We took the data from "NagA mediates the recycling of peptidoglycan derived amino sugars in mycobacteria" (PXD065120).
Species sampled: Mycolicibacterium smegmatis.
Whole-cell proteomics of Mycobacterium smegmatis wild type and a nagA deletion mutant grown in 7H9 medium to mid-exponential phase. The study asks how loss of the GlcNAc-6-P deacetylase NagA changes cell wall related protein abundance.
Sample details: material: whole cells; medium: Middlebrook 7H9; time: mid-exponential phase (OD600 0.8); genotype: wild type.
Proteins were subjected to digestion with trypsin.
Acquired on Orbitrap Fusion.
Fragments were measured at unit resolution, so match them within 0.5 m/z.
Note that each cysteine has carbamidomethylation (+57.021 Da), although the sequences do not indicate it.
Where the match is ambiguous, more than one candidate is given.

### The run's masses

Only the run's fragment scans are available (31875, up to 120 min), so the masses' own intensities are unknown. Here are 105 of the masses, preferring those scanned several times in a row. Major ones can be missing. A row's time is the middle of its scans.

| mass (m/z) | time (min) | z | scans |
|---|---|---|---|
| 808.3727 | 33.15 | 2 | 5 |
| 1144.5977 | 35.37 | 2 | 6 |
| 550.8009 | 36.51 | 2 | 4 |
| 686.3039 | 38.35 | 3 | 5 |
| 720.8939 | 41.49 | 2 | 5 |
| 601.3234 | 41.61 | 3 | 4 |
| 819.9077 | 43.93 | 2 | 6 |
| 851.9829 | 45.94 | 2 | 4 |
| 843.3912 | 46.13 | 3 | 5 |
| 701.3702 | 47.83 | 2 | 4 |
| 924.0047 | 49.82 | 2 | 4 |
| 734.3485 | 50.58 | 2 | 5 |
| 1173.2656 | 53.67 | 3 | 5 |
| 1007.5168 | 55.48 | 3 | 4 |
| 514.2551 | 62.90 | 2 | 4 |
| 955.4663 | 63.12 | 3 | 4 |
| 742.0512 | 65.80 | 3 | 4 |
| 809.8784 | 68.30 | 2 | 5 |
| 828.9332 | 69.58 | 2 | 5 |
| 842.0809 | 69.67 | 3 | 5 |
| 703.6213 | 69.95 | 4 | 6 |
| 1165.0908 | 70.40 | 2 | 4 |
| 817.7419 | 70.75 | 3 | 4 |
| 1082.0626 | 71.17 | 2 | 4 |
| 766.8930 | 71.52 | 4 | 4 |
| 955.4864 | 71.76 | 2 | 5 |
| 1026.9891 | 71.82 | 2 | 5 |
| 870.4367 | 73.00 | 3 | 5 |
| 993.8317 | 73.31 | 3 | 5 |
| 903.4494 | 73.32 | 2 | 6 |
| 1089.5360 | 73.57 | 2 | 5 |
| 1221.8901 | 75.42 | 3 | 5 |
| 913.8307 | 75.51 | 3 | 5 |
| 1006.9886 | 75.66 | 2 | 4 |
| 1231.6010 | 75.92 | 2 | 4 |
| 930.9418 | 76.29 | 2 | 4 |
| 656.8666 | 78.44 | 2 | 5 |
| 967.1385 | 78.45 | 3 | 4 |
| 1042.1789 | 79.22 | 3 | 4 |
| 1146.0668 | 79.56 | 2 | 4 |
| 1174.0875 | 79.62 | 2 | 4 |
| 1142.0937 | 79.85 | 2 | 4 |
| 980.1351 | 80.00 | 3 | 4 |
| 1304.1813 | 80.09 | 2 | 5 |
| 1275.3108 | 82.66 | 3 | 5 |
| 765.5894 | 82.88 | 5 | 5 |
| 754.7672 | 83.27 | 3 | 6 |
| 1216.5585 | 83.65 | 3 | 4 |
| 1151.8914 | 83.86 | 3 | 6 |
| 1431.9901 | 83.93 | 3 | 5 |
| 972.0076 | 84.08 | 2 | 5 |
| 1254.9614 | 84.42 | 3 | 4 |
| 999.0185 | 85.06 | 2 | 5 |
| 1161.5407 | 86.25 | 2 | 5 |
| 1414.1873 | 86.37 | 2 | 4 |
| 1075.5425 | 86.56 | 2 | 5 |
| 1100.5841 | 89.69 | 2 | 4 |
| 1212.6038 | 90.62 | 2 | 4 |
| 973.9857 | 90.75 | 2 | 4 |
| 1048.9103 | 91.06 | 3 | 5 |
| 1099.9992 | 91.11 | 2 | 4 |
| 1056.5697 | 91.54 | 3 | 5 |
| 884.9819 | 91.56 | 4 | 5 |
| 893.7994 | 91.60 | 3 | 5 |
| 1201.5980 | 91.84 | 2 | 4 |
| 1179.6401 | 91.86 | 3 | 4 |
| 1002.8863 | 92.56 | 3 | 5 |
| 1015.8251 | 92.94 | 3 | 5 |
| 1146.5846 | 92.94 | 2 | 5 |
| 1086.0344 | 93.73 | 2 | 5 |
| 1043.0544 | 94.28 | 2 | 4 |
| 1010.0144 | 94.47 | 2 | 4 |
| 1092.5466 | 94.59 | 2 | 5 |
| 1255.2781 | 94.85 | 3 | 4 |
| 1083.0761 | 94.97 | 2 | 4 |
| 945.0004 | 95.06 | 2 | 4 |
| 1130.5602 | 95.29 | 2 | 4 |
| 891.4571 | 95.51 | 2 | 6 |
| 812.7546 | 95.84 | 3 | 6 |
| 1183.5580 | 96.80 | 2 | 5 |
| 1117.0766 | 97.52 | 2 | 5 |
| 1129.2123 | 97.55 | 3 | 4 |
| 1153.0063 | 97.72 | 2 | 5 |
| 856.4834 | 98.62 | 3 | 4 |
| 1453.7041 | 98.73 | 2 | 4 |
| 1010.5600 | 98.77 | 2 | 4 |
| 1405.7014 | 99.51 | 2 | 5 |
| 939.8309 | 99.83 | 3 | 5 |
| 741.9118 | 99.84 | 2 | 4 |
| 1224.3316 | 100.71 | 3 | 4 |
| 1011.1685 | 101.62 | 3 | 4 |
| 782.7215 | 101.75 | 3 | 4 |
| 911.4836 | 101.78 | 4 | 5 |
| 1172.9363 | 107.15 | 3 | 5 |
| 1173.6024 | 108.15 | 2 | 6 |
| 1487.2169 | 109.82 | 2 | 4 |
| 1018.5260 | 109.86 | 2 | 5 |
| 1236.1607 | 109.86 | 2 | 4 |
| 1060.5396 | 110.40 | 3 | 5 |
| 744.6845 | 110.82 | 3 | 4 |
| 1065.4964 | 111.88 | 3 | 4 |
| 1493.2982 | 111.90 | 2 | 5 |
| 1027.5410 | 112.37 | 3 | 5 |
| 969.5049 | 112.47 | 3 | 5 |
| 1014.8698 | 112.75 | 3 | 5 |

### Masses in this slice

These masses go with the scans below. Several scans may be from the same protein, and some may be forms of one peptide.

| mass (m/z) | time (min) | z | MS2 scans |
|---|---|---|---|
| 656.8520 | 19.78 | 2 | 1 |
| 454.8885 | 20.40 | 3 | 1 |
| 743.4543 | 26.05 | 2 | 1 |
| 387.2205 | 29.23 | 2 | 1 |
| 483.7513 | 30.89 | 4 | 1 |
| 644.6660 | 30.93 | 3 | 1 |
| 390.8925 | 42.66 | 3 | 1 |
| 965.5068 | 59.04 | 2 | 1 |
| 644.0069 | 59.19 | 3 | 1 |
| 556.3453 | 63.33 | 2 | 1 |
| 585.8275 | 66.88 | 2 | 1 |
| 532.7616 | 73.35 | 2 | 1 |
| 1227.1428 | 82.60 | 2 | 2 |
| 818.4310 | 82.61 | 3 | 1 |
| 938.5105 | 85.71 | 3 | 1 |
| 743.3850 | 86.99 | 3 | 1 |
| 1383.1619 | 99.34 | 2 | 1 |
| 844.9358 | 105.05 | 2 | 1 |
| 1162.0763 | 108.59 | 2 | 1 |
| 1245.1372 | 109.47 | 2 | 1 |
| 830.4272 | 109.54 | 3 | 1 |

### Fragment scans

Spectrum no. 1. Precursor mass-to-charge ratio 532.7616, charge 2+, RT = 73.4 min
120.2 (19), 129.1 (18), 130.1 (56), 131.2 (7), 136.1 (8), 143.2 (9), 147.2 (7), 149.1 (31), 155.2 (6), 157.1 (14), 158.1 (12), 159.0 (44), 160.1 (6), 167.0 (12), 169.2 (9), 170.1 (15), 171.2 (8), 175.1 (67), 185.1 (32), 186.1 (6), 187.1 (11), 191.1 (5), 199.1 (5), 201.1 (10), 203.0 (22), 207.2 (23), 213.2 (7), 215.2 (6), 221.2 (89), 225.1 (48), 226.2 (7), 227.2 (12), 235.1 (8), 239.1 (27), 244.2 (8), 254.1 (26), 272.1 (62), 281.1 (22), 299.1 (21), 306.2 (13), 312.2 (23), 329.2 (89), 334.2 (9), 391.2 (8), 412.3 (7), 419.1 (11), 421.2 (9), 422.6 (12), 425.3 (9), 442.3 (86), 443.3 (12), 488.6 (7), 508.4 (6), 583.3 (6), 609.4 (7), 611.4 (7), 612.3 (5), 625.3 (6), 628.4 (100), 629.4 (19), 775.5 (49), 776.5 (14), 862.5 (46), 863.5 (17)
Top candidate: DSSFWIGPR
Chance of being right: 99%
Identified fragments:
120.2 19 F immonium
129.1 18 none
130.1 56 none
131.2 7 none
136.1 8 none
143.2 9 none
147.2 7 none
149.1 31 none
155.2 6 none
157.1 14 y1-H2O
158.1 12 none
159.0 44 W immonium
160.1 6 none
167.0 12 none
169.2 9 none
170.1 15 none
171.2 8 none
175.1 67 a2 or y1
185.1 32 b2-H2O
186.1 6 none
187.1 11 none
191.1 5 none
199.1 5 none
201.1 10 none
203.0 22 b2
207.2 23 none
213.2 7 none
215.2 6 none
221.2 89 none
225.1 48 none
226.2 7 none
227.2 12 none
235.1 8 none
239.1 27 none
244.2 8 none
254.1 26 y2-H2O
272.1 62 y2 or b3-H2O
281.1 22 none
299.1 21 none
306.2 13 none
312.2 23 y3-NH3
329.2 89 y3
334.2 9 none
391.2 8 none
412.3 7 none
419.1 11 b4-H2O
421.2 9 none
422.6 12 none
425.3 9 y4-NH3
442.3 86 y4
443.3 12 y4+i
488.6 7 none
508.4 6 none
583.3 6 none
609.4 7 none
611.4 7 y5-NH3
612.3 5 none
625.3 6 none
628.4 100 y5
629.4 19 y5+i
775.5 49 y6
776.5 14 y6+i
862.5 46 y7
863.5 17 y7+i

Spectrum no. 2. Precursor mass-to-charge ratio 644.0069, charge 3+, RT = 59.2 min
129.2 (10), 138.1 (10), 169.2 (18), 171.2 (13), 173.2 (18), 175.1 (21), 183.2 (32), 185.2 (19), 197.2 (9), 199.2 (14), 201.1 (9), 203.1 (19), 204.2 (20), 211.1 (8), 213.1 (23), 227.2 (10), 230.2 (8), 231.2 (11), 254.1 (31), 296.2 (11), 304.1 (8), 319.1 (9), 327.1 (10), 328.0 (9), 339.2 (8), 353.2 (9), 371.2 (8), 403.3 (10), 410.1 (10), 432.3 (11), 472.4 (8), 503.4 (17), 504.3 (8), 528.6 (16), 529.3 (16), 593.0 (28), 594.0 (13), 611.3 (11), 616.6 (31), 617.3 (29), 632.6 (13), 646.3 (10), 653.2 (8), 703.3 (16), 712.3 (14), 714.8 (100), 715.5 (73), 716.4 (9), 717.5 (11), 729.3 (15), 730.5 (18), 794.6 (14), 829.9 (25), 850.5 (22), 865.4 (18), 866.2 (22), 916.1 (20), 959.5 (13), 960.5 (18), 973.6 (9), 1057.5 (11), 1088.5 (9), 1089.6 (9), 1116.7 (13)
Top candidate: VTAMVPVVLSDDAETARR
Chance of being right: 99%
Identified fragments:
129.2 10 none
138.1 10 none
169.2 18 none
171.2 13 none
173.2 18 a2
175.1 21 y1
183.2 32 b2-H2O
185.2 19 none
197.2 9 none
199.2 14 none
201.1 9 b2
203.1 19 none
204.2 20 none
211.1 8 none
213.1 23 none
227.2 10 none
230.2 8 none
231.2 11 none
254.1 31 b3-H2O
296.2 11 none
304.1 8 none
319.1 9 none
327.1 10 none
328.0 9 none
339.2 8 none
353.2 9 none
371.2 8 none
403.3 10 b4
410.1 10 none
432.3 11 none
472.4 8 none
503.4 17 y4
504.3 8 none
528.6 16 none
529.3 16 none
593.0 28 none
594.0 13 none
611.3 11 none
616.6 31 y11²⁺
617.3 29 none
632.6 13 none
646.3 10 none
653.2 8 none
703.3 16 y6
712.3 14 none
714.8 100 y13²⁺ or b14²⁺
715.5 73 none
716.4 9 none
717.5 11 none
729.3 15 none
730.5 18 none
794.6 14 none
829.9 25 y15²⁺
850.5 22 none
865.4 18 y16²⁺
866.2 22 none
916.1 20 y17²⁺
959.5 13 none
960.5 18 none
973.6 9 none
1057.5 11 none
1088.5 9 none
1089.6 9 none
1116.7 13 none

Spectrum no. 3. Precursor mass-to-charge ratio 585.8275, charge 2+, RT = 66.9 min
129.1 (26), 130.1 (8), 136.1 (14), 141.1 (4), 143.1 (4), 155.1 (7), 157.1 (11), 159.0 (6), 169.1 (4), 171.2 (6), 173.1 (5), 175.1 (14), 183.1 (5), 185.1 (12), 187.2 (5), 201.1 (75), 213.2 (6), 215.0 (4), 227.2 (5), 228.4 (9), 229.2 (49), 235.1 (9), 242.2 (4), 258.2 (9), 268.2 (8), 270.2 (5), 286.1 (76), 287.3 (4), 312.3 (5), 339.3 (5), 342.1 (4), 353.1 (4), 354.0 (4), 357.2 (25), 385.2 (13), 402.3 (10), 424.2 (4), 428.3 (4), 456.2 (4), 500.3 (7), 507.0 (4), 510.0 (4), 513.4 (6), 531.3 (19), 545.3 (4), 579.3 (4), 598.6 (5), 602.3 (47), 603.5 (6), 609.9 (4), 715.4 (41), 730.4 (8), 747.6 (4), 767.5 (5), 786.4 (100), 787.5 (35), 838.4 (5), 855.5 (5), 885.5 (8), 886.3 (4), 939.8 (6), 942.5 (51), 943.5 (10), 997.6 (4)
Top candidate: DLGVALAEQVR
Chance of being right: 99%
Identified fragments:
129.1 26 none
130.1 8 none
136.1 14 none
141.1 4 none
143.1 4 none
155.1 7 none
157.1 11 y1-H2O
159.0 6 none
169.1 4 none
171.2 6 none
173.1 5 none
175.1 14 y1
183.1 5 none
185.1 12 none
187.2 5 none
201.1 75 a2
213.2 6 none
215.0 4 none
227.2 5 none
228.4 9 none
229.2 49 b2
235.1 9 none
242.2 4 none
258.2 9 a3
268.2 8 b3-H2O
270.2 5 none
286.1 76 b3
287.3 4 none
312.3 5 none
339.3 5 none
342.1 4 none
353.1 4 none
354.0 4 none
357.2 25 a4
385.2 13 b4
402.3 10 y3
424.2 4 none
428.3 4 none
456.2 4 b5
500.3 7 none
507.0 4 none
510.0 4 none
513.4 6 none
531.3 19 y4
545.3 4 none
579.3 4 none
598.6 5 none
602.3 47 y5
603.5 6 y5+i
609.9 4 none
715.4 41 y6
730.4 8 none
747.6 4 none
767.5 5 none
786.4 100 y7
787.5 35 y7+i
838.4 5 none
855.5 5 none
885.5 8 y8
886.3 4 y8+i
939.8 6 none
942.5 51 y9
943.5 10 y9+i
997.6 4 none

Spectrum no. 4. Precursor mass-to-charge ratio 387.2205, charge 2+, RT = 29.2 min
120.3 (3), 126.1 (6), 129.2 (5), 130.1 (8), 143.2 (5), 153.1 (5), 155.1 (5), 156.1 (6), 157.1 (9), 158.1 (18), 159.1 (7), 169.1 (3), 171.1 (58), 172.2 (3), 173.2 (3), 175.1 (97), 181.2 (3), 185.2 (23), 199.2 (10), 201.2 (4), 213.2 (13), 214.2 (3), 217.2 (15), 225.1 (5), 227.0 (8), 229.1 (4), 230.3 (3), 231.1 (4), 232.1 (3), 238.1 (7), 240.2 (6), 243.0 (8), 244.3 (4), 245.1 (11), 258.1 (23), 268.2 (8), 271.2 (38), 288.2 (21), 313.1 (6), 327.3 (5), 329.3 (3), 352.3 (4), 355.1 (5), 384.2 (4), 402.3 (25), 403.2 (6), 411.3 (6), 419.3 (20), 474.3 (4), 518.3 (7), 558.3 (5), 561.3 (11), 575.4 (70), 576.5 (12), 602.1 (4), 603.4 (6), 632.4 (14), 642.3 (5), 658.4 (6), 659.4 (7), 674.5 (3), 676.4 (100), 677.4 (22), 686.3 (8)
Top candidate: PTGVMLR
Chance of being right: 99%
Identified fragments:
120.3 3 none
126.1 6 none
129.2 5 none
130.1 8 none
143.2 5 none
153.1 5 none
155.1 5 none
156.1 6 none
157.1 9 y1-H2O
158.1 18 y1-NH3
159.1 7 none
169.1 3 none
171.1 58 a2
172.2 3 none
173.2 3 none
175.1 97 y1
181.2 3 b2-H2O
185.2 23 none
199.2 10 b2
201.2 4 none
213.2 13 none
214.2 3 none
217.2 15 none
225.1 5 none
227.0 8 none
229.1 4 none
230.3 3 none
231.1 4 none
232.1 3 none
238.1 7 b3-H2O
240.2 6 none
243.0 8 none
244.3 4 none
245.1 11 none
258.1 23 none
268.2 8 none
271.2 38 y2-NH3
288.2 21 y2 or y5²⁺
313.1 6 none
327.3 5 none
329.3 3 none
352.3 4 none
355.1 5 none
384.2 4 none
402.3 25 y3-NH3
403.2 6 y3-NH3+i
411.3 6 none
419.3 20 y3
474.3 4 none
518.3 7 y4
558.3 5 y5-NH3
561.3 11 none
575.4 70 y5
576.5 12 y5+i
602.1 4 none
603.4 6 none
632.4 14 none
642.3 5 none
658.4 6 y6-H2O
659.4 7 y6-NH3
674.5 3 none
676.4 100 y6
677.4 22 y6+i
686.3 8 none

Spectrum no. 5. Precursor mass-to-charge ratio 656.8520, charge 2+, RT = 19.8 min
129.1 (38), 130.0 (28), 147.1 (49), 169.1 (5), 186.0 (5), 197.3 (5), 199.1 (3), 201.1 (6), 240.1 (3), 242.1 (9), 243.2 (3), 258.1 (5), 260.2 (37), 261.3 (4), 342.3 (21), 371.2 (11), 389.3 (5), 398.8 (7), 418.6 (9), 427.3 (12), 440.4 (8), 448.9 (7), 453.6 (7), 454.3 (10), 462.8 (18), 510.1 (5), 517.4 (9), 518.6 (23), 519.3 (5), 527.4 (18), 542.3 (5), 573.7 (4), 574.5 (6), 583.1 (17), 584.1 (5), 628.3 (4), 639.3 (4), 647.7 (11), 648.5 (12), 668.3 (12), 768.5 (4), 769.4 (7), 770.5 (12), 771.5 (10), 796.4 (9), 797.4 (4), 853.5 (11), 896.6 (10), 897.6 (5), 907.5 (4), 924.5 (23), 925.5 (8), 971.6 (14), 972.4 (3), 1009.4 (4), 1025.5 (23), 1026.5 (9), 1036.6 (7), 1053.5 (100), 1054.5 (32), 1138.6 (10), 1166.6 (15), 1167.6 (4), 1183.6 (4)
Top candidate: GQRPTQQGAEIK
Chance of being right: 99%
Identified fragments:
129.1 38 y1-H2O
130.0 28 none
147.1 49 y1
169.1 5 b2-NH3
186.0 5 b2
197.3 5 none
199.1 3 none
201.1 6 none
240.1 3 none
242.1 9 y2-H2O
243.2 3 none
258.1 5 none
260.2 37 y2
261.3 4 none
342.3 21 b3
371.2 11 y3-H2O
389.3 5 y3
398.8 7 none
418.6 9 none
427.3 12 b8²⁺
440.4 8 none
448.9 7 none
453.6 7 none
454.3 10 none
462.8 18 b9²⁺
510.1 5 none
517.4 9 y5
518.6 23 none
519.3 5 none
527.4 18 b10²⁺
542.3 5 none
573.7 4 none
574.5 6 none
583.1 17 none
584.1 5 none
628.3 4 none
639.3 4 none
647.7 11 parent-H2O²⁺
648.5 12 none
668.3 12 b6
768.5 4 a7
769.4 7 none
770.5 12 none
771.5 10 none
796.4 9 b7
797.4 4 b7+i
853.5 11 b8
896.6 10 none
897.6 5 none
907.5 4 b9-NH3
924.5 23 b9
925.5 8 b9+i
971.6 14 y9
972.4 3 y9+i
1009.4 4 none
1025.5 23 a10
1026.5 9 none
1036.6 7 b10-NH3
1053.5 100 b10
1054.5 32 b10+i
1138.6 10 a11
1166.6 15 b11
1167.6 4 b11+i
1183.6 4 none

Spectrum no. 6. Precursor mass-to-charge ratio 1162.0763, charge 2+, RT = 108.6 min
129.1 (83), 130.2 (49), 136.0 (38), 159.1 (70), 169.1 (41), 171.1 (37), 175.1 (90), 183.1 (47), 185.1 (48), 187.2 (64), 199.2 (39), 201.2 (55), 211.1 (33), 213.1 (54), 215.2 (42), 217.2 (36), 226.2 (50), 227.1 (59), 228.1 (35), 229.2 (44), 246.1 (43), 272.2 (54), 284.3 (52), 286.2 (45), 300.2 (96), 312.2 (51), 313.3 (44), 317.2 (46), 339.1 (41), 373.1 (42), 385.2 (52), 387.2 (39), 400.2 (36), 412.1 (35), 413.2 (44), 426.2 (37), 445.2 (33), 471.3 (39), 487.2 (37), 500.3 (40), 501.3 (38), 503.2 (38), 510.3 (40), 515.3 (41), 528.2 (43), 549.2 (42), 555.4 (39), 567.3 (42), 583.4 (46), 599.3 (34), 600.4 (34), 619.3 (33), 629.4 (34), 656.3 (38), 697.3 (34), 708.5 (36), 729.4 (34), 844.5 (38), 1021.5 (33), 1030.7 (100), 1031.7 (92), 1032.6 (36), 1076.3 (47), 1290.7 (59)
Top candidate: DAILSGEFAEGEFIDEVALAAR
Chance of being right: 99%
Identified fragments:
129.1 83 none
130.2 49 none
136.0 38 none
159.1 70 a2
169.1 41 b2-H2O
171.1 37 none
175.1 90 y1
183.1 47 none
185.1 48 none
187.2 64 b2
199.2 39 none
201.2 55 none
211.1 33 none
213.1 54 none
215.2 42 none
217.2 36 none
226.2 50 none
227.1 59 none
228.1 35 none
229.2 44 none
246.1 43 y2
272.2 54 a3
284.3 52 none
286.2 45 none
300.2 96 b3
312.2 51 none
313.3 44 none
317.2 46 y3
339.1 41 none
373.1 42 none
385.2 52 none
387.2 39 none
400.2 36 none
412.1 35 none
413.2 44 b4
426.2 37 none
445.2 33 none
471.3 39 none
487.2 37 none
500.3 40 b5
501.3 38 none
503.2 38 none
510.3 40 none
515.3 41 none
528.2 43 none
549.2 42 none
555.4 39 none
567.3 42 none
583.4 46 none
599.3 34 none
600.4 34 none
619.3 33 none
629.4 34 none
656.3 38 none
697.3 34 none
708.5 36 none
729.4 34 y7
844.5 38 y8
1021.5 33 none
1030.7 100 none
1031.7 92 none
1032.6 36 none
1076.3 47 none
1290.7 59 y12

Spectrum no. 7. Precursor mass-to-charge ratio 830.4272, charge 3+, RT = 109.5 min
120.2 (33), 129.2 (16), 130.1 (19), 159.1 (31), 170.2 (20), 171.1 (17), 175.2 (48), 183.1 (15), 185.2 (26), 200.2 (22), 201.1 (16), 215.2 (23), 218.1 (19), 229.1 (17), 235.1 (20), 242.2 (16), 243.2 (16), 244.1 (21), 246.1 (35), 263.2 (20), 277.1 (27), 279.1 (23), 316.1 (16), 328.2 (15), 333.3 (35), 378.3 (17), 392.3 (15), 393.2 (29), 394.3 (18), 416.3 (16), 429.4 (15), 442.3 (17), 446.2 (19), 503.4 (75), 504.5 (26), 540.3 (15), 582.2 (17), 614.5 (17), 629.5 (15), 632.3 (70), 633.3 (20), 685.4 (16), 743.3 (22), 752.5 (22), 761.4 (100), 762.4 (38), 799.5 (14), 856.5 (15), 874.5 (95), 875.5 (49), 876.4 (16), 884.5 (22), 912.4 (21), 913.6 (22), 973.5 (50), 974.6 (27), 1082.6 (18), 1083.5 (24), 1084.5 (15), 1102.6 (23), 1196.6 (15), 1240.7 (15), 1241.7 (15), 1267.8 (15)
Top candidate: WTGVLAQQLGADFEVIEEGLSAR
Chance of being right: 99%
Identified fragments:
120.2 33 F immonium
129.2 16 none
130.1 19 none
159.1 31 W immonium
170.2 20 none
171.1 17 none
175.2 48 y1
183.1 15 none
185.2 26 none
200.2 22 none
201.1 16 none
215.2 23 none
218.1 19 none
229.1 17 y2-NH3
235.1 20 none
242.2 16 none
243.2 16 none
244.1 21 none
246.1 35 y2
263.2 20 none
277.1 27 none
279.1 23 none
316.1 16 none
328.2 15 none
333.3 35 y3
378.3 17 none
392.3 15 none
393.2 29 none
394.3 18 none
416.3 16 a4
429.4 15 none
442.3 17 none
446.2 19 y4
503.4 75 y5
504.5 26 y5+i
540.3 15 none
582.2 17 none
614.5 17 none
629.5 15 none
632.3 70 y6
633.3 20 y6+i
685.4 16 b13-H2O²⁺
743.3 22 none
752.5 22 none
761.4 100 y7
762.4 38 y7+i
799.5 14 b15-H2O²⁺
856.5 15 none
874.5 95 y8
875.5 49 y8+i
876.4 16 none
884.5 22 b8
912.4 21 none
913.6 22 none
973.5 50 y9
974.6 27 y9+i
1082.6 18 none
1083.5 24 none
1084.5 15 none
1102.6 23 y10
1196.6 15 none
1240.7 15 b12
1241.7 15 none
1267.8 15 none

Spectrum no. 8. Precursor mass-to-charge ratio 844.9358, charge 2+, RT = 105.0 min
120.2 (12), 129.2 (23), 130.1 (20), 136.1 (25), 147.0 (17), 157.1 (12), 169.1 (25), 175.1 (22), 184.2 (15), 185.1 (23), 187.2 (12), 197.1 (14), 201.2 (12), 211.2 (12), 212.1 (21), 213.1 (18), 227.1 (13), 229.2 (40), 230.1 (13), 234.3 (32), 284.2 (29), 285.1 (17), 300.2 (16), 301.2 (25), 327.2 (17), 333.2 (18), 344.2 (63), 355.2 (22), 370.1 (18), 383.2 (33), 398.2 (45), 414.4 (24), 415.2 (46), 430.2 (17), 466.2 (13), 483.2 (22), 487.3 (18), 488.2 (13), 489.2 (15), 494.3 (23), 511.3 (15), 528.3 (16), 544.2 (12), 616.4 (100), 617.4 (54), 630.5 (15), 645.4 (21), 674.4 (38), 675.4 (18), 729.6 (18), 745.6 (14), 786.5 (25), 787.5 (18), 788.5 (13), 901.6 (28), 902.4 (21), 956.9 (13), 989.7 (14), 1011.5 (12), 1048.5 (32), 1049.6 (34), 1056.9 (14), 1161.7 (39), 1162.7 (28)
Top candidate: NNDALLFDGLPWVSK
Chance of being right: 99%
Identified fragments:
120.2 12 F immonium
129.2 23 y1-H2O
130.1 20 none
136.1 25 none
147.0 17 y1
157.1 12 none
169.1 25 none
175.1 22 none
184.2 15 none
185.1 23 none
187.2 12 none
197.1 14 none
201.2 12 a2
211.2 12 b2-H2O
212.1 21 b2-NH3
213.1 18 none
227.1 13 none
229.2 40 b2
230.1 13 none
234.3 32 y2
284.2 29 none
285.1 17 none
300.2 16 none
301.2 25 none
327.2 17 b3-NH3
333.2 18 y3
344.2 63 b3
355.2 22 none
370.1 18 none
383.2 33 none
398.2 45 b4-NH3
414.4 24 none
415.2 46 b4
430.2 17 none
466.2 13 none
483.2 22 none
487.3 18 none
488.2 13 none
489.2 15 none
494.3 23 none
511.3 15 b5-NH3
528.3 16 b5
544.2 12 none
616.4 100 y5
617.4 54 y5+i
630.5 15 none
645.4 21 none
674.4 38 none
675.4 18 none
729.6 18 y6
745.6 14 none
786.5 25 y7
787.5 18 none
788.5 13 none
901.6 28 y8
902.4 21 none
956.9 13 none
989.7 14 none
1011.5 12 none
1048.5 32 y9
1049.6 34 none
1056.9 14 none
1161.7 39 y10
1162.7 28 y10+i

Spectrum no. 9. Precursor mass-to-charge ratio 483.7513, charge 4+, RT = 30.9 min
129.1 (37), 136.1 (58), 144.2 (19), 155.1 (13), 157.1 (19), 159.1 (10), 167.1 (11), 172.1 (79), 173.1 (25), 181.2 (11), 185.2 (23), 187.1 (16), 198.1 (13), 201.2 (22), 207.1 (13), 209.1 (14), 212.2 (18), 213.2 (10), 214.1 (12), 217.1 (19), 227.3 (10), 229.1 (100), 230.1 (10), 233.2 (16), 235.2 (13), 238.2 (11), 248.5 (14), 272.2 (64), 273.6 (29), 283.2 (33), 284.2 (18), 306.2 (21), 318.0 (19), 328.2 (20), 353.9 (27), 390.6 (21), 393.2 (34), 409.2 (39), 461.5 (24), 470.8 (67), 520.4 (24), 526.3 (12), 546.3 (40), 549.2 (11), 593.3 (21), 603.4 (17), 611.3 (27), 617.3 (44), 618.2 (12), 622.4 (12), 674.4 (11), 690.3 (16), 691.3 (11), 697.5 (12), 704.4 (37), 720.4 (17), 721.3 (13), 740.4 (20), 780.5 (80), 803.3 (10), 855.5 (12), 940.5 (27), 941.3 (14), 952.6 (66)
Top candidate: HRETSLTDVIYAHHPR
Chance of being right: 99%
Identified fragments:
129.1 37 none
136.1 58 Y immonium
144.2 19 none
155.1 13 none
157.1 19 y1-H2O
159.1 10 none
167.1 11 none
172.1 79 none
173.1 25 none
181.2 11 none
185.2 23 none
187.1 16 none
198.1 13 none
201.2 22 none
207.1 13 none
209.1 14 none
212.2 18 b3²⁺
213.2 10 none
214.1 12 none
217.1 19 none
227.3 10 none
229.1 100 none
230.1 10 none
233.2 16 none
235.2 13 none
238.2 11 none
248.5 14 none
272.2 64 y2
273.6 29 none
283.2 33 none
284.2 18 none
306.2 21 b5²⁺
318.0 19 none
328.2 20 none
353.9 27 none
390.6 21 none
393.2 34 none
409.2 39 y3
461.5 24 none
470.8 67 b8²⁺
520.4 24 b9²⁺
526.3 12 none
546.3 40 y4
549.2 11 none
593.3 21 b5-H2O
603.4 17 none
611.3 27 b5
617.3 44 y5
618.2 12 y5+i
622.4 12 none
674.4 11 none
690.3 16 none
691.3 11 none
697.5 12 none
704.4 37 none
720.4 17 none
721.3 13 none
740.4 20 none
780.5 80 y6
803.3 10 none
855.5 12 none
940.5 27 b8
941.3 14 none
952.6 66 none

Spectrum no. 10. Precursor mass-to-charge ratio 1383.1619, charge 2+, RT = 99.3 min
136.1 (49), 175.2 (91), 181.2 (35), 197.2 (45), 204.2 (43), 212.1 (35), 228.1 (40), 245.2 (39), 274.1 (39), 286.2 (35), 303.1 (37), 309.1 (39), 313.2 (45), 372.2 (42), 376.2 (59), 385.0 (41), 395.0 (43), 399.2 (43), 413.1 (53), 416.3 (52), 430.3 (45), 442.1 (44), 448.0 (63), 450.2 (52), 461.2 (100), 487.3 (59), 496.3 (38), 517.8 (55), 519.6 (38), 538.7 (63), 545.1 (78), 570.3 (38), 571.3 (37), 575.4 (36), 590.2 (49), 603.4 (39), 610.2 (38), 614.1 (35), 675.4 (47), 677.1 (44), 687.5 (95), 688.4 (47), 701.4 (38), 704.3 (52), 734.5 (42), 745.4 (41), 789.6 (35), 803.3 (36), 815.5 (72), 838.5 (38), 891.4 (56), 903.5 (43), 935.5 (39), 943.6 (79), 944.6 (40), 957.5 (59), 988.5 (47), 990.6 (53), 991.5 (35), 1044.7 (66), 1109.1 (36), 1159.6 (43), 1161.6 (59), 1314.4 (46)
Top candidate: VPFFDAGSVISTDGVDGIHFTEANNR
Chance of being right: 90%
Identified fragments:
136.1 49 none
175.2 91 y1
181.2 35 none
197.2 45 b2
204.2 43 none
212.1 35 none
228.1 40 none
245.2 39 none
274.1 39 none
286.2 35 none
303.1 37 none
309.1 39 none
313.2 45 none
372.2 42 none
376.2 59 none
385.0 41 none
395.0 43 none
399.2 43 none
413.1 53 none
416.3 52 none
430.3 45 none
442.1 44 none
448.0 63 none
450.2 52 none
461.2 100 none
487.3 59 none
496.3 38 none
517.8 55 none
519.6 38 none
538.7 63 none
545.1 78 none
570.3 38 none
571.3 37 none
575.4 36 none
590.2 49 none
603.4 39 y5
610.2 38 none
614.1 35 none
675.4 47 none
677.1 44 none
687.5 95 none
688.4 47 none
701.4 38 none
704.3 52 y6
734.5 42 b7
745.4 41 none
789.6 35 none
803.3 36 none
815.5 72 none
838.5 38 none
891.4 56 none
903.5 43 none
935.5 39 none
943.6 79 none
944.6 40 none
957.5 59 none
988.5 47 y8
990.6 53 none
991.5 35 none
1044.7 66 none
1109.1 36 none
1159.6 43 none
1161.6 59 none
1314.4 46 none

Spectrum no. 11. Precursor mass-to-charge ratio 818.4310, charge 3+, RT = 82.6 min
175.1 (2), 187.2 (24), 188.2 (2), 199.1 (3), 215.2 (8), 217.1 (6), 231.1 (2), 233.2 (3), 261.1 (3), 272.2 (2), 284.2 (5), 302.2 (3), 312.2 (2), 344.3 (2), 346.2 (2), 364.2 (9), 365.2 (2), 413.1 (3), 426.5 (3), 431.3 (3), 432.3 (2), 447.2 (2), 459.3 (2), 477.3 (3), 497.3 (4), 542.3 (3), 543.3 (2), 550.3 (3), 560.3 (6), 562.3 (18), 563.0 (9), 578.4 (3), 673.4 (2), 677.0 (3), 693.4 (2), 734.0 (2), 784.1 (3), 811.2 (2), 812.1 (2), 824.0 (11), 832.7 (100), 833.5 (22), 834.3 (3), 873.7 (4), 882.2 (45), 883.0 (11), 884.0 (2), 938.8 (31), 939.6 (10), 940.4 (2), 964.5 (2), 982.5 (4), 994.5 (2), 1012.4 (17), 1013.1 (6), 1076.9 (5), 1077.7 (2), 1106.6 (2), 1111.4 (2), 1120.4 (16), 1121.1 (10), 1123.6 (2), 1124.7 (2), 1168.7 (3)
Top candidate: TLSEFIVPTINDAAEAAGRPQPR
Chance of being right: 99%
Identified fragments:
175.1 2 y1
187.2 24 a2
188.2 2 none
199.1 3 none
215.2 8 b2
217.1 6 none
231.1 2 none
233.2 3 none
261.1 3 none
272.2 2 y2
284.2 5 b3-H2O
302.2 3 b3
312.2 2 none
344.3 2 none
346.2 2 none
364.2 9 none
365.2 2 none
413.1 3 b4-H2O
426.5 3 none
431.3 3 b4
432.3 2 none
447.2 2 none
459.3 2 none
477.3 3 none
497.3 4 y4
542.3 3 none
543.3 2 none
550.3 3 a5
560.3 6 b5-H2O
562.3 18 y11²⁺
563.0 9 none
578.4 3 b5
673.4 2 b6-H2O
677.0 3 y13²⁺
693.4 2 none
734.0 2 none
784.1 3 y15²⁺
811.2 2 none
812.1 2 none
824.0 11 none
832.7 100 y16²⁺
833.5 22 none
834.3 3 none
873.7 4 none
882.2 45 y17²⁺
883.0 11 none
884.0 2 none
938.8 31 y18²⁺
939.6 10 none
940.4 2 none
964.5 2 none
982.5 4 none
994.5 2 none
1012.4 17 y19²⁺
1013.1 6 none
1076.9 5 y20²⁺
1077.7 2 none
1106.6 2 none
1111.4 2 none
1120.4 16 y21²⁺
1121.1 10 none
1123.6 2 y11
1124.7 2 none
1168.7 3 none

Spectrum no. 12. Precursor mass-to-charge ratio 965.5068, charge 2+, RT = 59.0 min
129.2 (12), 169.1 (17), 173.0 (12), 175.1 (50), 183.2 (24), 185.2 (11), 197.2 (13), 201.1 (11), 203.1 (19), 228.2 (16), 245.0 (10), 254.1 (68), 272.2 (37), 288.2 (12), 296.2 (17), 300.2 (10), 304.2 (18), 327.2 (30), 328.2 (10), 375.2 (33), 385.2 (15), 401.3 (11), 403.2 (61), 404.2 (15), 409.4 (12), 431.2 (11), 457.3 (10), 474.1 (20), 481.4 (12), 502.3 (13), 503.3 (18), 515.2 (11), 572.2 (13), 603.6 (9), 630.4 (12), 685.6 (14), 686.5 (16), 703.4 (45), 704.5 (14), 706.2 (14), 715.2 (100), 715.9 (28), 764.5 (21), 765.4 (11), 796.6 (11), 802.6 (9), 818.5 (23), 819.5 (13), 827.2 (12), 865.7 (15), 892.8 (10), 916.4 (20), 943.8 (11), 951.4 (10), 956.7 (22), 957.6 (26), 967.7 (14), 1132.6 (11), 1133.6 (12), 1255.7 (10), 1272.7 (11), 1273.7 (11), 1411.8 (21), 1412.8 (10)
The same neutral mass as scan 2, at another charge and at about the same time. Shared peaks include scan 2's b2, b4, y1, y4, y6 and y16²⁺.
Top candidate: VTAMVPVVLSDDAETARR
Chance of being right: 99%
Identified fragments:
129.2 12 none
169.1 17 none
173.0 12 none
175.1 50 y1
183.2 24 b2-H2O
185.2 11 none
197.2 13 none
201.1 11 b2
203.1 19 none
228.2 16 none
245.0 10 none
254.1 68 b3-H2O
272.2 37 b3
288.2 12 none
296.2 17 none
300.2 10 none
304.2 18 none
327.2 30 none
328.2 10 none
375.2 33 a4
385.2 15 b4-H2O or y3-NH3
401.3 11 none
403.2 61 b4
404.2 15 b4+i
409.4 12 none
431.2 11 none
457.3 10 none
474.1 20 none
481.4 12 none
502.3 13 b5
503.3 18 y4
515.2 11 none
572.2 13 none
603.6 9 none
630.4 12 none
685.6 14 none
686.5 16 none
703.4 45 y6
704.5 14 y6+i
706.2 14 none
715.2 100 y13²⁺
715.9 28 none
764.5 21 y14²⁺
765.4 11 none
796.6 11 none
802.6 9 none
818.5 23 y7
819.5 13 y7+i
827.2 12 none
865.7 15 y16²⁺
892.8 10 none
916.4 20 y8-NH3
943.8 11 none
951.4 10 none
956.7 22 parent-H2O²⁺
957.6 26 none
967.7 14 none
1132.6 11 none
1133.6 12 y10
1255.7 10 none
1272.7 11 none
1273.7 11 none
1411.8 21 none
1412.8 10 none

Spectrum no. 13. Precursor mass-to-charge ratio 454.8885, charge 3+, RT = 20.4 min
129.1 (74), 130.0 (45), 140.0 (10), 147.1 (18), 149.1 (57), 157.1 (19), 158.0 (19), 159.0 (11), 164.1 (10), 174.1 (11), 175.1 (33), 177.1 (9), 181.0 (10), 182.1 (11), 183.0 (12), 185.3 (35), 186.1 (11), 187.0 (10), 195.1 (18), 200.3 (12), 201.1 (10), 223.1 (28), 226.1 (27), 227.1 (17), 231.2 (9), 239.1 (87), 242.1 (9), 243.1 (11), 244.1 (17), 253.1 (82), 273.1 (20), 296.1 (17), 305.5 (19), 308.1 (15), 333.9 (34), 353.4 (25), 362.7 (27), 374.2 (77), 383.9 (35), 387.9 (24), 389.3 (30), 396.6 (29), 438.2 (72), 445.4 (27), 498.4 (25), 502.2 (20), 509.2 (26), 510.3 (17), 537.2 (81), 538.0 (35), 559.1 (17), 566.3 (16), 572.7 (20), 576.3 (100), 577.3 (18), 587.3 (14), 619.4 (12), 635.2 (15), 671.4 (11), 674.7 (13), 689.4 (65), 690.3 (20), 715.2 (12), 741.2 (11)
Top candidate: HDAGGVHISDAQR
Chance of being right: 99%
Identified fragments:
129.1 74 none
130.0 45 none
140.0 10 none
147.1 18 none
149.1 57 none
157.1 19 y1-H2O
158.0 19 none
159.0 11 none
164.1 10 none
174.1 11 none
175.1 33 y1
177.1 9 none
181.0 10 none
182.1 11 none
183.0 12 none
185.3 35 none
186.1 11 none
187.0 10 none
195.1 18 none
200.3 12 none
201.1 10 none
223.1 28 none
226.1 27 none
227.1 17 none
231.2 9 none
239.1 87 none
242.1 9 none
243.1 11 none
244.1 17 none
253.1 82 b2
273.1 20 none
296.1 17 a3
305.5 19 none
308.1 15 none
333.9 34 none
353.4 25 none
362.7 27 none
374.2 77 y3
383.9 35 none
387.9 24 none
389.3 30 none
396.6 29 none
438.2 72 b5
445.4 27 none
498.4 25 none
502.2 20 none
509.2 26 none
510.3 17 none
537.2 81 b6
538.0 35 b6+i
559.1 17 none
566.3 16 none
572.7 20 none
576.3 100 y5
577.3 18 y5+i
587.3 14 none
619.4 12 none
635.2 15 none
671.4 11 none
674.7 13 none
689.4 65 y6
690.3 20 y6+i
715.2 12 none
741.2 11 none

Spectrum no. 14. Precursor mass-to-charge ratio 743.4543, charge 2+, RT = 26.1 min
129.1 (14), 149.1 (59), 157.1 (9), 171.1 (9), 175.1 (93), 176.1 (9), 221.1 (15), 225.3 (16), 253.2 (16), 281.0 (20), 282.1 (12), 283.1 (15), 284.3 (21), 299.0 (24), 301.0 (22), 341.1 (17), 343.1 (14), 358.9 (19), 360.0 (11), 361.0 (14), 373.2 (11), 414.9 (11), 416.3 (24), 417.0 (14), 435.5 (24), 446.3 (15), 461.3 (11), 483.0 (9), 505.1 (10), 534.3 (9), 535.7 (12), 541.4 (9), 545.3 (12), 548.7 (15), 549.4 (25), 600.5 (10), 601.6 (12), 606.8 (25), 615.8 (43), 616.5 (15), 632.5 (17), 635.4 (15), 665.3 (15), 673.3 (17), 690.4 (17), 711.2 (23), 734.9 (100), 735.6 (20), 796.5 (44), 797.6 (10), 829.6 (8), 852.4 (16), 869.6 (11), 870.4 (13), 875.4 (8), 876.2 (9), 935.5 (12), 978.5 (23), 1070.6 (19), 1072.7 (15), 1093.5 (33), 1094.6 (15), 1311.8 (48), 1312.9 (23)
Top candidate: VAILHRPGPELKR
Chance of being right: 99%
Identified fragments:
129.1 14 none
149.1 59 none
157.1 9 y1-H2O
171.1 9 b2
175.1 93 y1
176.1 9 none
221.1 15 none
225.3 16 none
253.2 16 none
281.0 20 none
282.1 12 none
283.1 15 none
284.3 21 b3
299.0 24 none
301.0 22 none
341.1 17 none
343.1 14 none
358.9 19 none
360.0 11 none
361.0 14 none
373.2 11 none
414.9 11 none
416.3 24 y3
417.0 14 none
435.5 24 none
446.3 15 none
461.3 11 none
483.0 9 none
505.1 10 none
534.3 9 b5
535.7 12 none
541.4 9 none
545.3 12 y4 or y9²⁺
548.7 15 none
549.4 25 none
600.5 10 none
601.6 12 none
606.8 25 none
615.8 43 none
616.5 15 none
632.5 17 none
635.4 15 none
665.3 15 none
673.3 17 b6-NH3
690.4 17 b6
711.2 23 none
734.9 100 parent-H2O²⁺
735.6 20 none
796.5 44 y7
797.6 10 y7+i
829.6 8 none
852.4 16 none
869.6 11 none
870.4 13 none
875.4 8 none
876.2 9 none
935.5 12 y8-NH3
978.5 23 none
1070.6 19 b10
1072.7 15 none
1093.5 33 none
1094.6 15 none
1311.8 48 b12
1312.9 23 b12+i

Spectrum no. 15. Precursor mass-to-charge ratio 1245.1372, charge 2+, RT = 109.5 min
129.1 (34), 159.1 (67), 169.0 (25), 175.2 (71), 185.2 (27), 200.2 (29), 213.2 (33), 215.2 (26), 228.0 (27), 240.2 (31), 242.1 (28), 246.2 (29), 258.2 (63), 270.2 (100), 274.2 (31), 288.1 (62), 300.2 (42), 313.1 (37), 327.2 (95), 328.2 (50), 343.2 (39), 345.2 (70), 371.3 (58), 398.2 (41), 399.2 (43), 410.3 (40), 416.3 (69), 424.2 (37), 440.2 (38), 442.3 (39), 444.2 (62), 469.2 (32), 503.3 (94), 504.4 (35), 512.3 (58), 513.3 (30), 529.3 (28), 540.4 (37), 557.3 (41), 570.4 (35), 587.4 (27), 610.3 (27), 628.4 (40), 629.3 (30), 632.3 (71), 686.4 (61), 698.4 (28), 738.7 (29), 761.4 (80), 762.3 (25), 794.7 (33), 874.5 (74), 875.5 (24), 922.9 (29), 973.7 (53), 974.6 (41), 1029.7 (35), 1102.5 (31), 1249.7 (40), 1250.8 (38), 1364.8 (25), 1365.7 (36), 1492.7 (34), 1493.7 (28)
Same neutral mass as scan 7, in a different charge state and at about the same time. Shared peaks include that scan's y1, y2, y5, y6, y7, y8, y9 and y10.
Top candidate: WTGVLAQQLGADFEVIEEGLSAR
Chance of being right: 99%
Identified fragments:
129.1 34 none
159.1 67 none
169.0 25 none
175.2 71 y1
185.2 27 none
200.2 29 none
213.2 33 none
215.2 26 none
228.0 27 y2-H2O
240.2 31 none
242.1 28 none
246.2 29 y2
258.2 63 none
270.2 100 b2-H2O
274.2 31 none
288.1 62 b2
300.2 42 none
313.1 37 none
327.2 95 b3-H2O
328.2 50 none
343.2 39 none
345.2 70 b3
371.3 58 none
398.2 41 none
399.2 43 none
410.3 40 none
416.3 69 a4
424.2 37 none
440.2 38 none
442.3 39 none
444.2 62 b4
469.2 32 none
503.3 94 y5
504.4 35 y5+i
512.3 58 none
513.3 30 none
529.3 28 a5
540.4 37 none
557.3 41 b5
570.4 35 none
587.4 27 none
610.3 27 b6-H2O
628.4 40 b6
629.3 30 none
632.3 71 y6
686.4 61 none
698.4 28 none
738.7 29 none
761.4 80 y7
762.3 25 y7+i
794.7 33 none
874.5 74 y8
875.5 24 y8+i
922.9 29 none
973.7 53 y9
974.6 41 y9+i
1029.7 35 none
1102.5 31 y10
1249.7 40 y11
1250.8 38 y11+i
1364.8 25 y12
1365.7 36 none
1492.7 34 y14
1493.7 28 y14+i

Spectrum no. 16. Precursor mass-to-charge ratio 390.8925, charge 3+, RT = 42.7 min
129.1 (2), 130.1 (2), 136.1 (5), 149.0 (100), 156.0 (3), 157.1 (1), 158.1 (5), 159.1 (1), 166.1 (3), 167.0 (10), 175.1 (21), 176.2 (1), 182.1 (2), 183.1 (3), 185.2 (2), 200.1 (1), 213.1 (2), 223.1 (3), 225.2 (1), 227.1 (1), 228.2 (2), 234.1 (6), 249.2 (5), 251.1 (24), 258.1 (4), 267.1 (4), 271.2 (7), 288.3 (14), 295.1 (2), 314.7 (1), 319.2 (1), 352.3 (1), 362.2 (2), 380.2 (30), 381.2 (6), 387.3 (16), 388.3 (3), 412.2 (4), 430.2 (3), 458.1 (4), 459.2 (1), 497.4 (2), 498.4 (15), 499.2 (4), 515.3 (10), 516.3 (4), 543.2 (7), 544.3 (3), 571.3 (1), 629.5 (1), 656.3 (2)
Top candidate: LHEYLQVLR
Chance of being right: 99%
Identified fragments:
129.1 2 none
130.1 2 none
136.1 5 Y immonium
149.0 100 none
156.0 3 none
157.1 1 none
158.1 5 y1-NH3
159.1 1 none
166.1 3 none
167.0 10 none
175.1 21 y1
176.2 1 none
182.1 2 none
183.1 3 none
185.2 2 none
200.1 1 none
213.1 2 none
223.1 3 a2
225.2 1 none
227.1 1 none
228.2 2 none
234.1 6 none
249.2 5 none
251.1 24 b2
258.1 4 y4²⁺
267.1 4 none
271.2 7 y2-NH3
288.3 14 y2
295.1 2 none
314.7 1 none
319.2 1 none
352.3 1 none
362.2 2 b3-H2O
380.2 30 b3
381.2 6 b3+i
387.3 16 y3
388.3 3 y3+i
412.2 4 none
430.2 3 none
458.1 4 none
459.2 1 none
497.4 2 none
498.4 15 y4-NH3 or b8²⁺
499.2 4 none
515.3 10 y4
516.3 4 y4+i
543.2 7 b4
544.3 3 b4+i
571.3 1 none
629.5 1 none
656.3 2 b5

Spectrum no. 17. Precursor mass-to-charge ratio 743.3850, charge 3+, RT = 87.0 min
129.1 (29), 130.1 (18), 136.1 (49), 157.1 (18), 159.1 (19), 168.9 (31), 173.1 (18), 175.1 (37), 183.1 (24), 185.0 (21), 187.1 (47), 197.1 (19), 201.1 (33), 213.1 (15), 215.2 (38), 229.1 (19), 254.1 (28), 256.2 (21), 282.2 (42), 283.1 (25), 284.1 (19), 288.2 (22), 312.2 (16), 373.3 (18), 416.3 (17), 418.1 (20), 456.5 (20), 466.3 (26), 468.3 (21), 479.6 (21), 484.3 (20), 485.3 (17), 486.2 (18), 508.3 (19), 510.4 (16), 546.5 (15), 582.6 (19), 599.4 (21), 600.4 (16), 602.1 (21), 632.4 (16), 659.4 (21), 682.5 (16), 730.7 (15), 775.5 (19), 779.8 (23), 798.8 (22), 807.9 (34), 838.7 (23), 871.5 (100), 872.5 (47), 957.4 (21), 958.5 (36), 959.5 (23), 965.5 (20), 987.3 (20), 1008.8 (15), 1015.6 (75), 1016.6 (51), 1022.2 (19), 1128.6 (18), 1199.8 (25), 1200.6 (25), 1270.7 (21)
Top candidate: EGISDLTELAALGSPDQVREK
Chance of being right: 90%
Identified fragments:
129.1 29 none
130.1 18 none
136.1 49 none
157.1 18 none
159.1 19 a2
168.9 31 none
173.1 18 none
175.1 37 none
183.1 24 none
185.0 21 none
187.1 47 b2
197.1 19 none
201.1 33 none
213.1 15 none
215.2 38 none
229.1 19 none
254.1 28 none
256.2 21 none
282.2 42 b3-H2O
283.1 25 none
284.1 19 none
288.2 22 none
312.2 16 none
373.3 18 none
416.3 17 none
418.1 20 none
456.5 20 none
466.3 26 none
468.3 21 none
479.6 21 none
484.3 20 b5-H2O
485.3 17 none
486.2 18 none
508.3 19 none
510.4 16 none
546.5 15 none
582.6 19 none
599.4 21 none
600.4 16 none
602.1 21 none
632.4 16 none
659.4 21 y5
682.5 16 none
730.7 15 none
775.5 19 none
779.8 23 none
798.8 22 none
807.9 34 y15²⁺
838.7 23 none
871.5 100 y7
872.5 47 y7+i
957.4 21 none
958.5 36 b9 or y8
959.5 23 none
965.5 20 none
987.3 20 none
1008.8 15 none
1015.6 75 y9
1016.6 51 y9+i
1022.2 19 none
1128.6 18 y10
1199.8 25 y11
1200.6 25 none
1270.7 21 y12 or b13

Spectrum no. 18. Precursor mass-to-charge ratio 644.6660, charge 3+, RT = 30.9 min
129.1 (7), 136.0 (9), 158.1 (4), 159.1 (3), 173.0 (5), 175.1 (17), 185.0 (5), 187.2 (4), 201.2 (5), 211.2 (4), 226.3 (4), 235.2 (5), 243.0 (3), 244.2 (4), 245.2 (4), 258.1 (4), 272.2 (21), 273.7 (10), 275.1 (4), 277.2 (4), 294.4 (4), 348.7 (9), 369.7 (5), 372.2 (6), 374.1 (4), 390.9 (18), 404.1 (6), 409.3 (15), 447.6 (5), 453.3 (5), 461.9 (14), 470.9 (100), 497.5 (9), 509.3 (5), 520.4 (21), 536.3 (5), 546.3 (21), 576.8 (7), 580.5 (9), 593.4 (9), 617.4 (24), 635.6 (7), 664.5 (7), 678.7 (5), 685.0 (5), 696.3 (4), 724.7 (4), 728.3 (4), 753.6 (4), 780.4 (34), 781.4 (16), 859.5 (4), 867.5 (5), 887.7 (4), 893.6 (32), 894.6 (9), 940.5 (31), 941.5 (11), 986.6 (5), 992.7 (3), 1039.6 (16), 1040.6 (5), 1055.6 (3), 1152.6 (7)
The same neutral mass as scan 9, at another charge and at about the same time. Shared peaks include scan 9's b8, b8²⁺, b9²⁺, y2, y3, y4, y5 and y6.
Top candidate: HRETSLTDVIYAHHPR
Chance of being right: 99%
Identified fragments:
129.1 7 none
136.0 9 Y immonium
158.1 4 none
159.1 3 none
173.0 5 none
175.1 17 y1
185.0 5 none
187.2 4 none
201.2 5 none
211.2 4 none
226.3 4 none
235.2 5 none
243.0 3 none
244.2 4 none
245.2 4 none
258.1 4 none
272.2 21 y2
273.7 10 y4²⁺
275.1 4 none
277.2 4 b2-NH3
294.4 4 none
348.7 9 none
369.7 5 none
372.2 6 none
374.1 4 none
390.9 18 y6²⁺
404.1 6 none
409.3 15 y3
447.6 5 none
453.3 5 none
461.9 14 b8-H2O²⁺
470.9 100 b8²⁺
497.5 9 none
509.3 5 none
520.4 21 b9²⁺
536.3 5 none
546.3 21 y4
576.8 7 b10²⁺
580.5 9 none
593.4 9 none
617.4 24 y5
635.6 7 none
664.5 7 none
678.7 5 none
685.0 5 none
696.3 4 none
724.7 4 none
728.3 4 none
753.6 4 none
780.4 34 y6
781.4 16 y6+i
859.5 4 none
867.5 5 none
887.7 4 none
893.6 32 y7
894.6 9 y7+i
940.5 31 b8
941.5 11 b8+i
986.6 5 none
992.7 3 y8
1039.6 16 b9
1040.6 5 b9+i
1055.6 3 none
1152.6 7 b10

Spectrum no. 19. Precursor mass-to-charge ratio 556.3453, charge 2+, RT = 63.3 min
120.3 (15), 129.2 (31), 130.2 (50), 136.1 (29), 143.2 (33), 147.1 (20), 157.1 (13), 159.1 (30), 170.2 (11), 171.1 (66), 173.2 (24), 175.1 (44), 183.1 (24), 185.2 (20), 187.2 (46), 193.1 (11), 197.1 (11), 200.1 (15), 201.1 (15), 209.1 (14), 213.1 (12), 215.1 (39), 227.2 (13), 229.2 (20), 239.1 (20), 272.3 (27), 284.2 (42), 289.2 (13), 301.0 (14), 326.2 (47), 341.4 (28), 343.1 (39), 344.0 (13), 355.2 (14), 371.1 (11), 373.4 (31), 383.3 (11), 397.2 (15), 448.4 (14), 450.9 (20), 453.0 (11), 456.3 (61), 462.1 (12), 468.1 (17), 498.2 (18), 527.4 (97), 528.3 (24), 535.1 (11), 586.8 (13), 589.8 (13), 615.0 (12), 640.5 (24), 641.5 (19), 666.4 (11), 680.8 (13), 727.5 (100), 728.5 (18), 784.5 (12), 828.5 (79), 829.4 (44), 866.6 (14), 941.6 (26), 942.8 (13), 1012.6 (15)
Top candidate: VAITSLALPAR
Chance of being right: 99%
Identified fragments:
120.3 15 none
129.2 31 none
130.2 50 none
136.1 29 none
143.2 33 a2
147.1 20 none
157.1 13 y1-H2O
159.1 30 none
170.2 11 none
171.1 66 b2
173.2 24 none
175.1 44 y1
183.1 24 none
185.2 20 none
187.2 46 none
193.1 11 none
197.1 11 none
200.1 15 none
201.1 15 none
209.1 14 none
213.1 12 none
215.1 39 none
227.2 13 none
229.2 20 none
239.1 20 none
272.3 27 none
284.2 42 b3
289.2 13 none
301.0 14 none
326.2 47 y3-NH3
341.4 28 none
343.1 39 y3
344.0 13 none
355.2 14 none
371.1 11 none
373.4 31 none
383.3 11 none
397.2 15 none
448.4 14 none
450.9 20 none
453.0 11 none
456.3 61 y4
462.1 12 none
468.1 17 none
498.2 18 none
527.4 97 y5
528.3 24 y5+i
535.1 11 none
586.8 13 none
589.8 13 none
615.0 12 none
640.5 24 y6
641.5 19 none
666.4 11 none
680.8 13 none
727.5 100 y7
728.5 18 y7+i
784.5 12 none
828.5 79 y8
829.4 44 y8+i
866.6 14 b9
941.6 26 y9
942.8 13 none
1012.6 15 y10

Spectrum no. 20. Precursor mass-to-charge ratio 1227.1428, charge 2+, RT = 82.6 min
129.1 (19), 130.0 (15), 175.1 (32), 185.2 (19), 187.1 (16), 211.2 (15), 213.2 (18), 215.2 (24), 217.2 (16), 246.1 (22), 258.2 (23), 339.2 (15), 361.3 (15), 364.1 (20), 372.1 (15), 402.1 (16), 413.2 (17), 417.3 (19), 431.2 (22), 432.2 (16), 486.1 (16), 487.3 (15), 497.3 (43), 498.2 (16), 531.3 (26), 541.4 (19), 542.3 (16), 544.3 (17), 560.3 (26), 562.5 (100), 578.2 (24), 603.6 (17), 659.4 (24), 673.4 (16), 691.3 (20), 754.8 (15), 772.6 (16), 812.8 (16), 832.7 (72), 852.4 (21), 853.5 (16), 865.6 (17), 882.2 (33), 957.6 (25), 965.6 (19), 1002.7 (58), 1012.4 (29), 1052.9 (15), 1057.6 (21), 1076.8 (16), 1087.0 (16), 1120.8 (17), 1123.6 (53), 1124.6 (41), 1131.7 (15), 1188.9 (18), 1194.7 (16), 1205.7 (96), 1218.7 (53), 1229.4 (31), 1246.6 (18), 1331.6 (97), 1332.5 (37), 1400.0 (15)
The same neutral mass as scan 11, in a different charge state and at about the same time. Recurring here: that scan's b5, y1, y4, y11, y11²⁺, y16²⁺, y17²⁺ and y20²⁺.
Top candidate: TLSEFIVPTINDAAEAAGRPQPR
Chance of being right: 99%
Identified fragments:
129.1 19 none
130.0 15 none
175.1 32 y1
185.2 19 none
187.1 16 a2
211.2 15 none
213.2 18 none
215.2 24 b2
217.2 16 none
246.1 22 none
258.2 23 none
339.2 15 none
361.3 15 none
364.1 20 none
372.1 15 none
402.1 16 none
413.2 17 b4-H2O
417.3 19 none
431.2 22 b4
432.2 16 none
486.1 16 none
487.3 15 none
497.3 43 y4
498.2 16 y4+i
531.3 26 none
541.4 19 none
542.3 16 none
544.3 17 none
560.3 26 b5-H2O
562.5 100 y11²⁺
578.2 24 b5
603.6 17 none
659.4 24 none
673.4 16 b6-H2O
691.3 20 b6
754.8 15 none
772.6 16 none
812.8 16 none
832.7 72 y16²⁺
852.4 21 y8
853.5 16 none
865.6 17 none
882.2 33 y17²⁺
957.6 25 none
965.6 19 none
1002.7 58 none
1012.4 29 none
1052.9 15 none
1057.6 21 none
1076.8 16 y20²⁺
1087.0 16 none
1120.8 17 none
1123.6 53 y11
1124.6 41 y11+i
1131.7 15 none
1188.9 18 none
1194.7 16 none
1205.7 96 none
1218.7 53 none
1229.4 31 none
1246.6 18 none
1331.6 97 none
1332.5 37 none
1400.0 15 none

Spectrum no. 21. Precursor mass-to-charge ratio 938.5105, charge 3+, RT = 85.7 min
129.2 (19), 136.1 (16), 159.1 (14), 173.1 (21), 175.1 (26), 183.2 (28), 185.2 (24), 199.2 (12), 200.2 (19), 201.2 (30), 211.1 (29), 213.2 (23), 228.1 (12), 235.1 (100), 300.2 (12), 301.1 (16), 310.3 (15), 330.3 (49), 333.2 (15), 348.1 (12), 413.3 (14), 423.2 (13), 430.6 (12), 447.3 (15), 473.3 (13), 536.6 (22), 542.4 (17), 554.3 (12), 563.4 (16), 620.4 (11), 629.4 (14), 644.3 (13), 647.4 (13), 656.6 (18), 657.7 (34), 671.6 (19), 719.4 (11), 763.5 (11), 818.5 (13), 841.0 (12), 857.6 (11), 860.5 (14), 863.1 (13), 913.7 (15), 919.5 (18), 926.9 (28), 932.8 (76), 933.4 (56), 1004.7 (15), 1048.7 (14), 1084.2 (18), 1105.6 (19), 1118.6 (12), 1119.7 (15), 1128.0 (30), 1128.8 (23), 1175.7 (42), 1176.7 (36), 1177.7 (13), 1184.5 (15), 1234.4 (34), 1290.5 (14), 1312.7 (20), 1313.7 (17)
Top candidate: HPLVISAAAQTAQAAAHGNFTLGLGLGAR
Chance of being right: 99%
Identified fragments:
129.2 19 none
136.1 16 none
159.1 14 none
173.1 21 none
175.1 26 y1
183.2 28 none
185.2 24 none
199.2 12 none
200.2 19 none
201.2 30 none
211.1 29 none
213.2 23 none
228.1 12 y2-H2O
235.1 100 b2
300.2 12 none
301.1 16 none
310.3 15 none
330.3 49 b3-H2O
333.2 15 none
348.1 12 b3
413.3 14 none
423.2 13 none
430.6 12 none
447.3 15 b4
473.3 13 y5
536.6 22 none
542.4 17 b5-H2O
554.3 12 none
563.4 16 none
620.4 11 none
629.4 14 b6-H2O
644.3 13 none
647.4 13 b6
656.6 18 none
657.7 34 none
671.6 19 b14-H2O²⁺
719.4 11 none
763.5 11 y16²⁺
818.5 13 none
841.0 12 none
857.6 11 y9
860.5 14 b9
863.1 13 y18²⁺
913.7 15 y19²⁺
919.5 18 none
926.9 28 none
932.8 76 parent-H2O³⁺
933.4 56 none
1004.7 15 y10
1048.7 14 y22²⁺
1084.2 18 y23²⁺
1105.6 19 b23-H2O²⁺
1118.6 12 y11
1119.7 15 none
1128.0 30 y24²⁺
1128.8 23 none
1175.7 42 y12
1176.7 36 y12+i
1177.7 13 none
1184.5 15 y25²⁺
1234.4 34 none
1290.5 14 y27²⁺
1312.7 20 y13
1313.7 17 y13+i

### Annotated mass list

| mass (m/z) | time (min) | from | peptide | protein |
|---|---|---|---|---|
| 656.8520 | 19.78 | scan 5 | GQRPTQQGAEIK | Beta-Ig-H3/fasciclin (I7FJJ8) |
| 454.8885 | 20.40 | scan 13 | HDAGGVHISDAQR | arcA |
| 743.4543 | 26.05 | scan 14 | VAILHRPGPELKR | arcA |
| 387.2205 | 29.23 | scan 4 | PTGVMLR | Monooxygenase (A0R477) |
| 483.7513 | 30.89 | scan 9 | HRETSLTDVIYAHHPR | arcA |
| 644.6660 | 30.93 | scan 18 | HRETSLTDVIYAHHPR | arcA |
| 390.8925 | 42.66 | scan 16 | LHEYLQVLR | Monooxygenase (A0R477) |
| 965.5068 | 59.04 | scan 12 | VTAMVPVVLSDDAETARR | Monooxygenase (A0R477) |
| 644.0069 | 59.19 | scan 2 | VTAMVPVVLSDDAETARR | Monooxygenase (A0R477) |
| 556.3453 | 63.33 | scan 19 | VAITSLALPAR | arcA |
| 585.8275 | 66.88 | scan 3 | DLGVALAEQVR | Lipolytic enzyme, G-D-S-L (A0R5U7) |
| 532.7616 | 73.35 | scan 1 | DSSFWIGPR | arcA |
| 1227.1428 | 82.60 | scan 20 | TLSEFIVPTINDAAEAAGRPQPR | Monooxygenase (A0R477) |
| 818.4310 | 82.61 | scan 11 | TLSEFIVPTINDAAEAAGRPQPR | Monooxygenase (A0R477) |
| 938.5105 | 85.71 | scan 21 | HPLVISAAAQTAQAAAHGNFTLGLGLGAR | Monooxygenase (A0R477) |
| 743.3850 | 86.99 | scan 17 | EGISDLTELAALGSPDQVREK | Monooxygenase (A0R477) |
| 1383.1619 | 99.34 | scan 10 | VPFFDAGSVISTDGVDGIHFTEANNR | Lipolytic enzyme, G-D-S-L (A0R5U7) |
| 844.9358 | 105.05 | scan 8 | NNDALLFDGLPWVSK | arcA |
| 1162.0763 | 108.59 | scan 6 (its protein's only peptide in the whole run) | DAILSGEFAEGEFIDEVALAAR | GntR-family transcriptional regulator (I7FLX8) (rests on one peptide) |
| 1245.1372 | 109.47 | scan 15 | WTGVLAQQLGADFEVIEEGLSAR | Lipolytic enzyme, G-D-S-L (A0R5U7) |
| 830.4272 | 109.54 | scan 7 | WTGVLAQQLGADFEVIEEGLSAR | Lipolytic enzyme, G-D-S-L (A0R5U7) |

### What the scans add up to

- Scans 1, 8, 9, 13, 14, 18 and 19: 6 peptides of Arginine deiminase (arcA, I7GE59). These scans cover residues 17-29, 34-48, 163-198 and 298-310 of its 402 residues.
- Scans 2, 4, 11, 12, 16, 17, 20 and 21: 6 peptides of Monooxygenase (MSMEG_5732, A0R477). These scans cover residues 4-10, 74-102, 120-128, 190-230 and 252-272 of its 306 residues.
- Scans 3, 7, 10 and 15: 3 peptides of Lipolytic enzyme, G-D-S-L (MSMEG_6317, A0R5U7). These scans cover residues 34-56 and 177-213 of its 216 residues.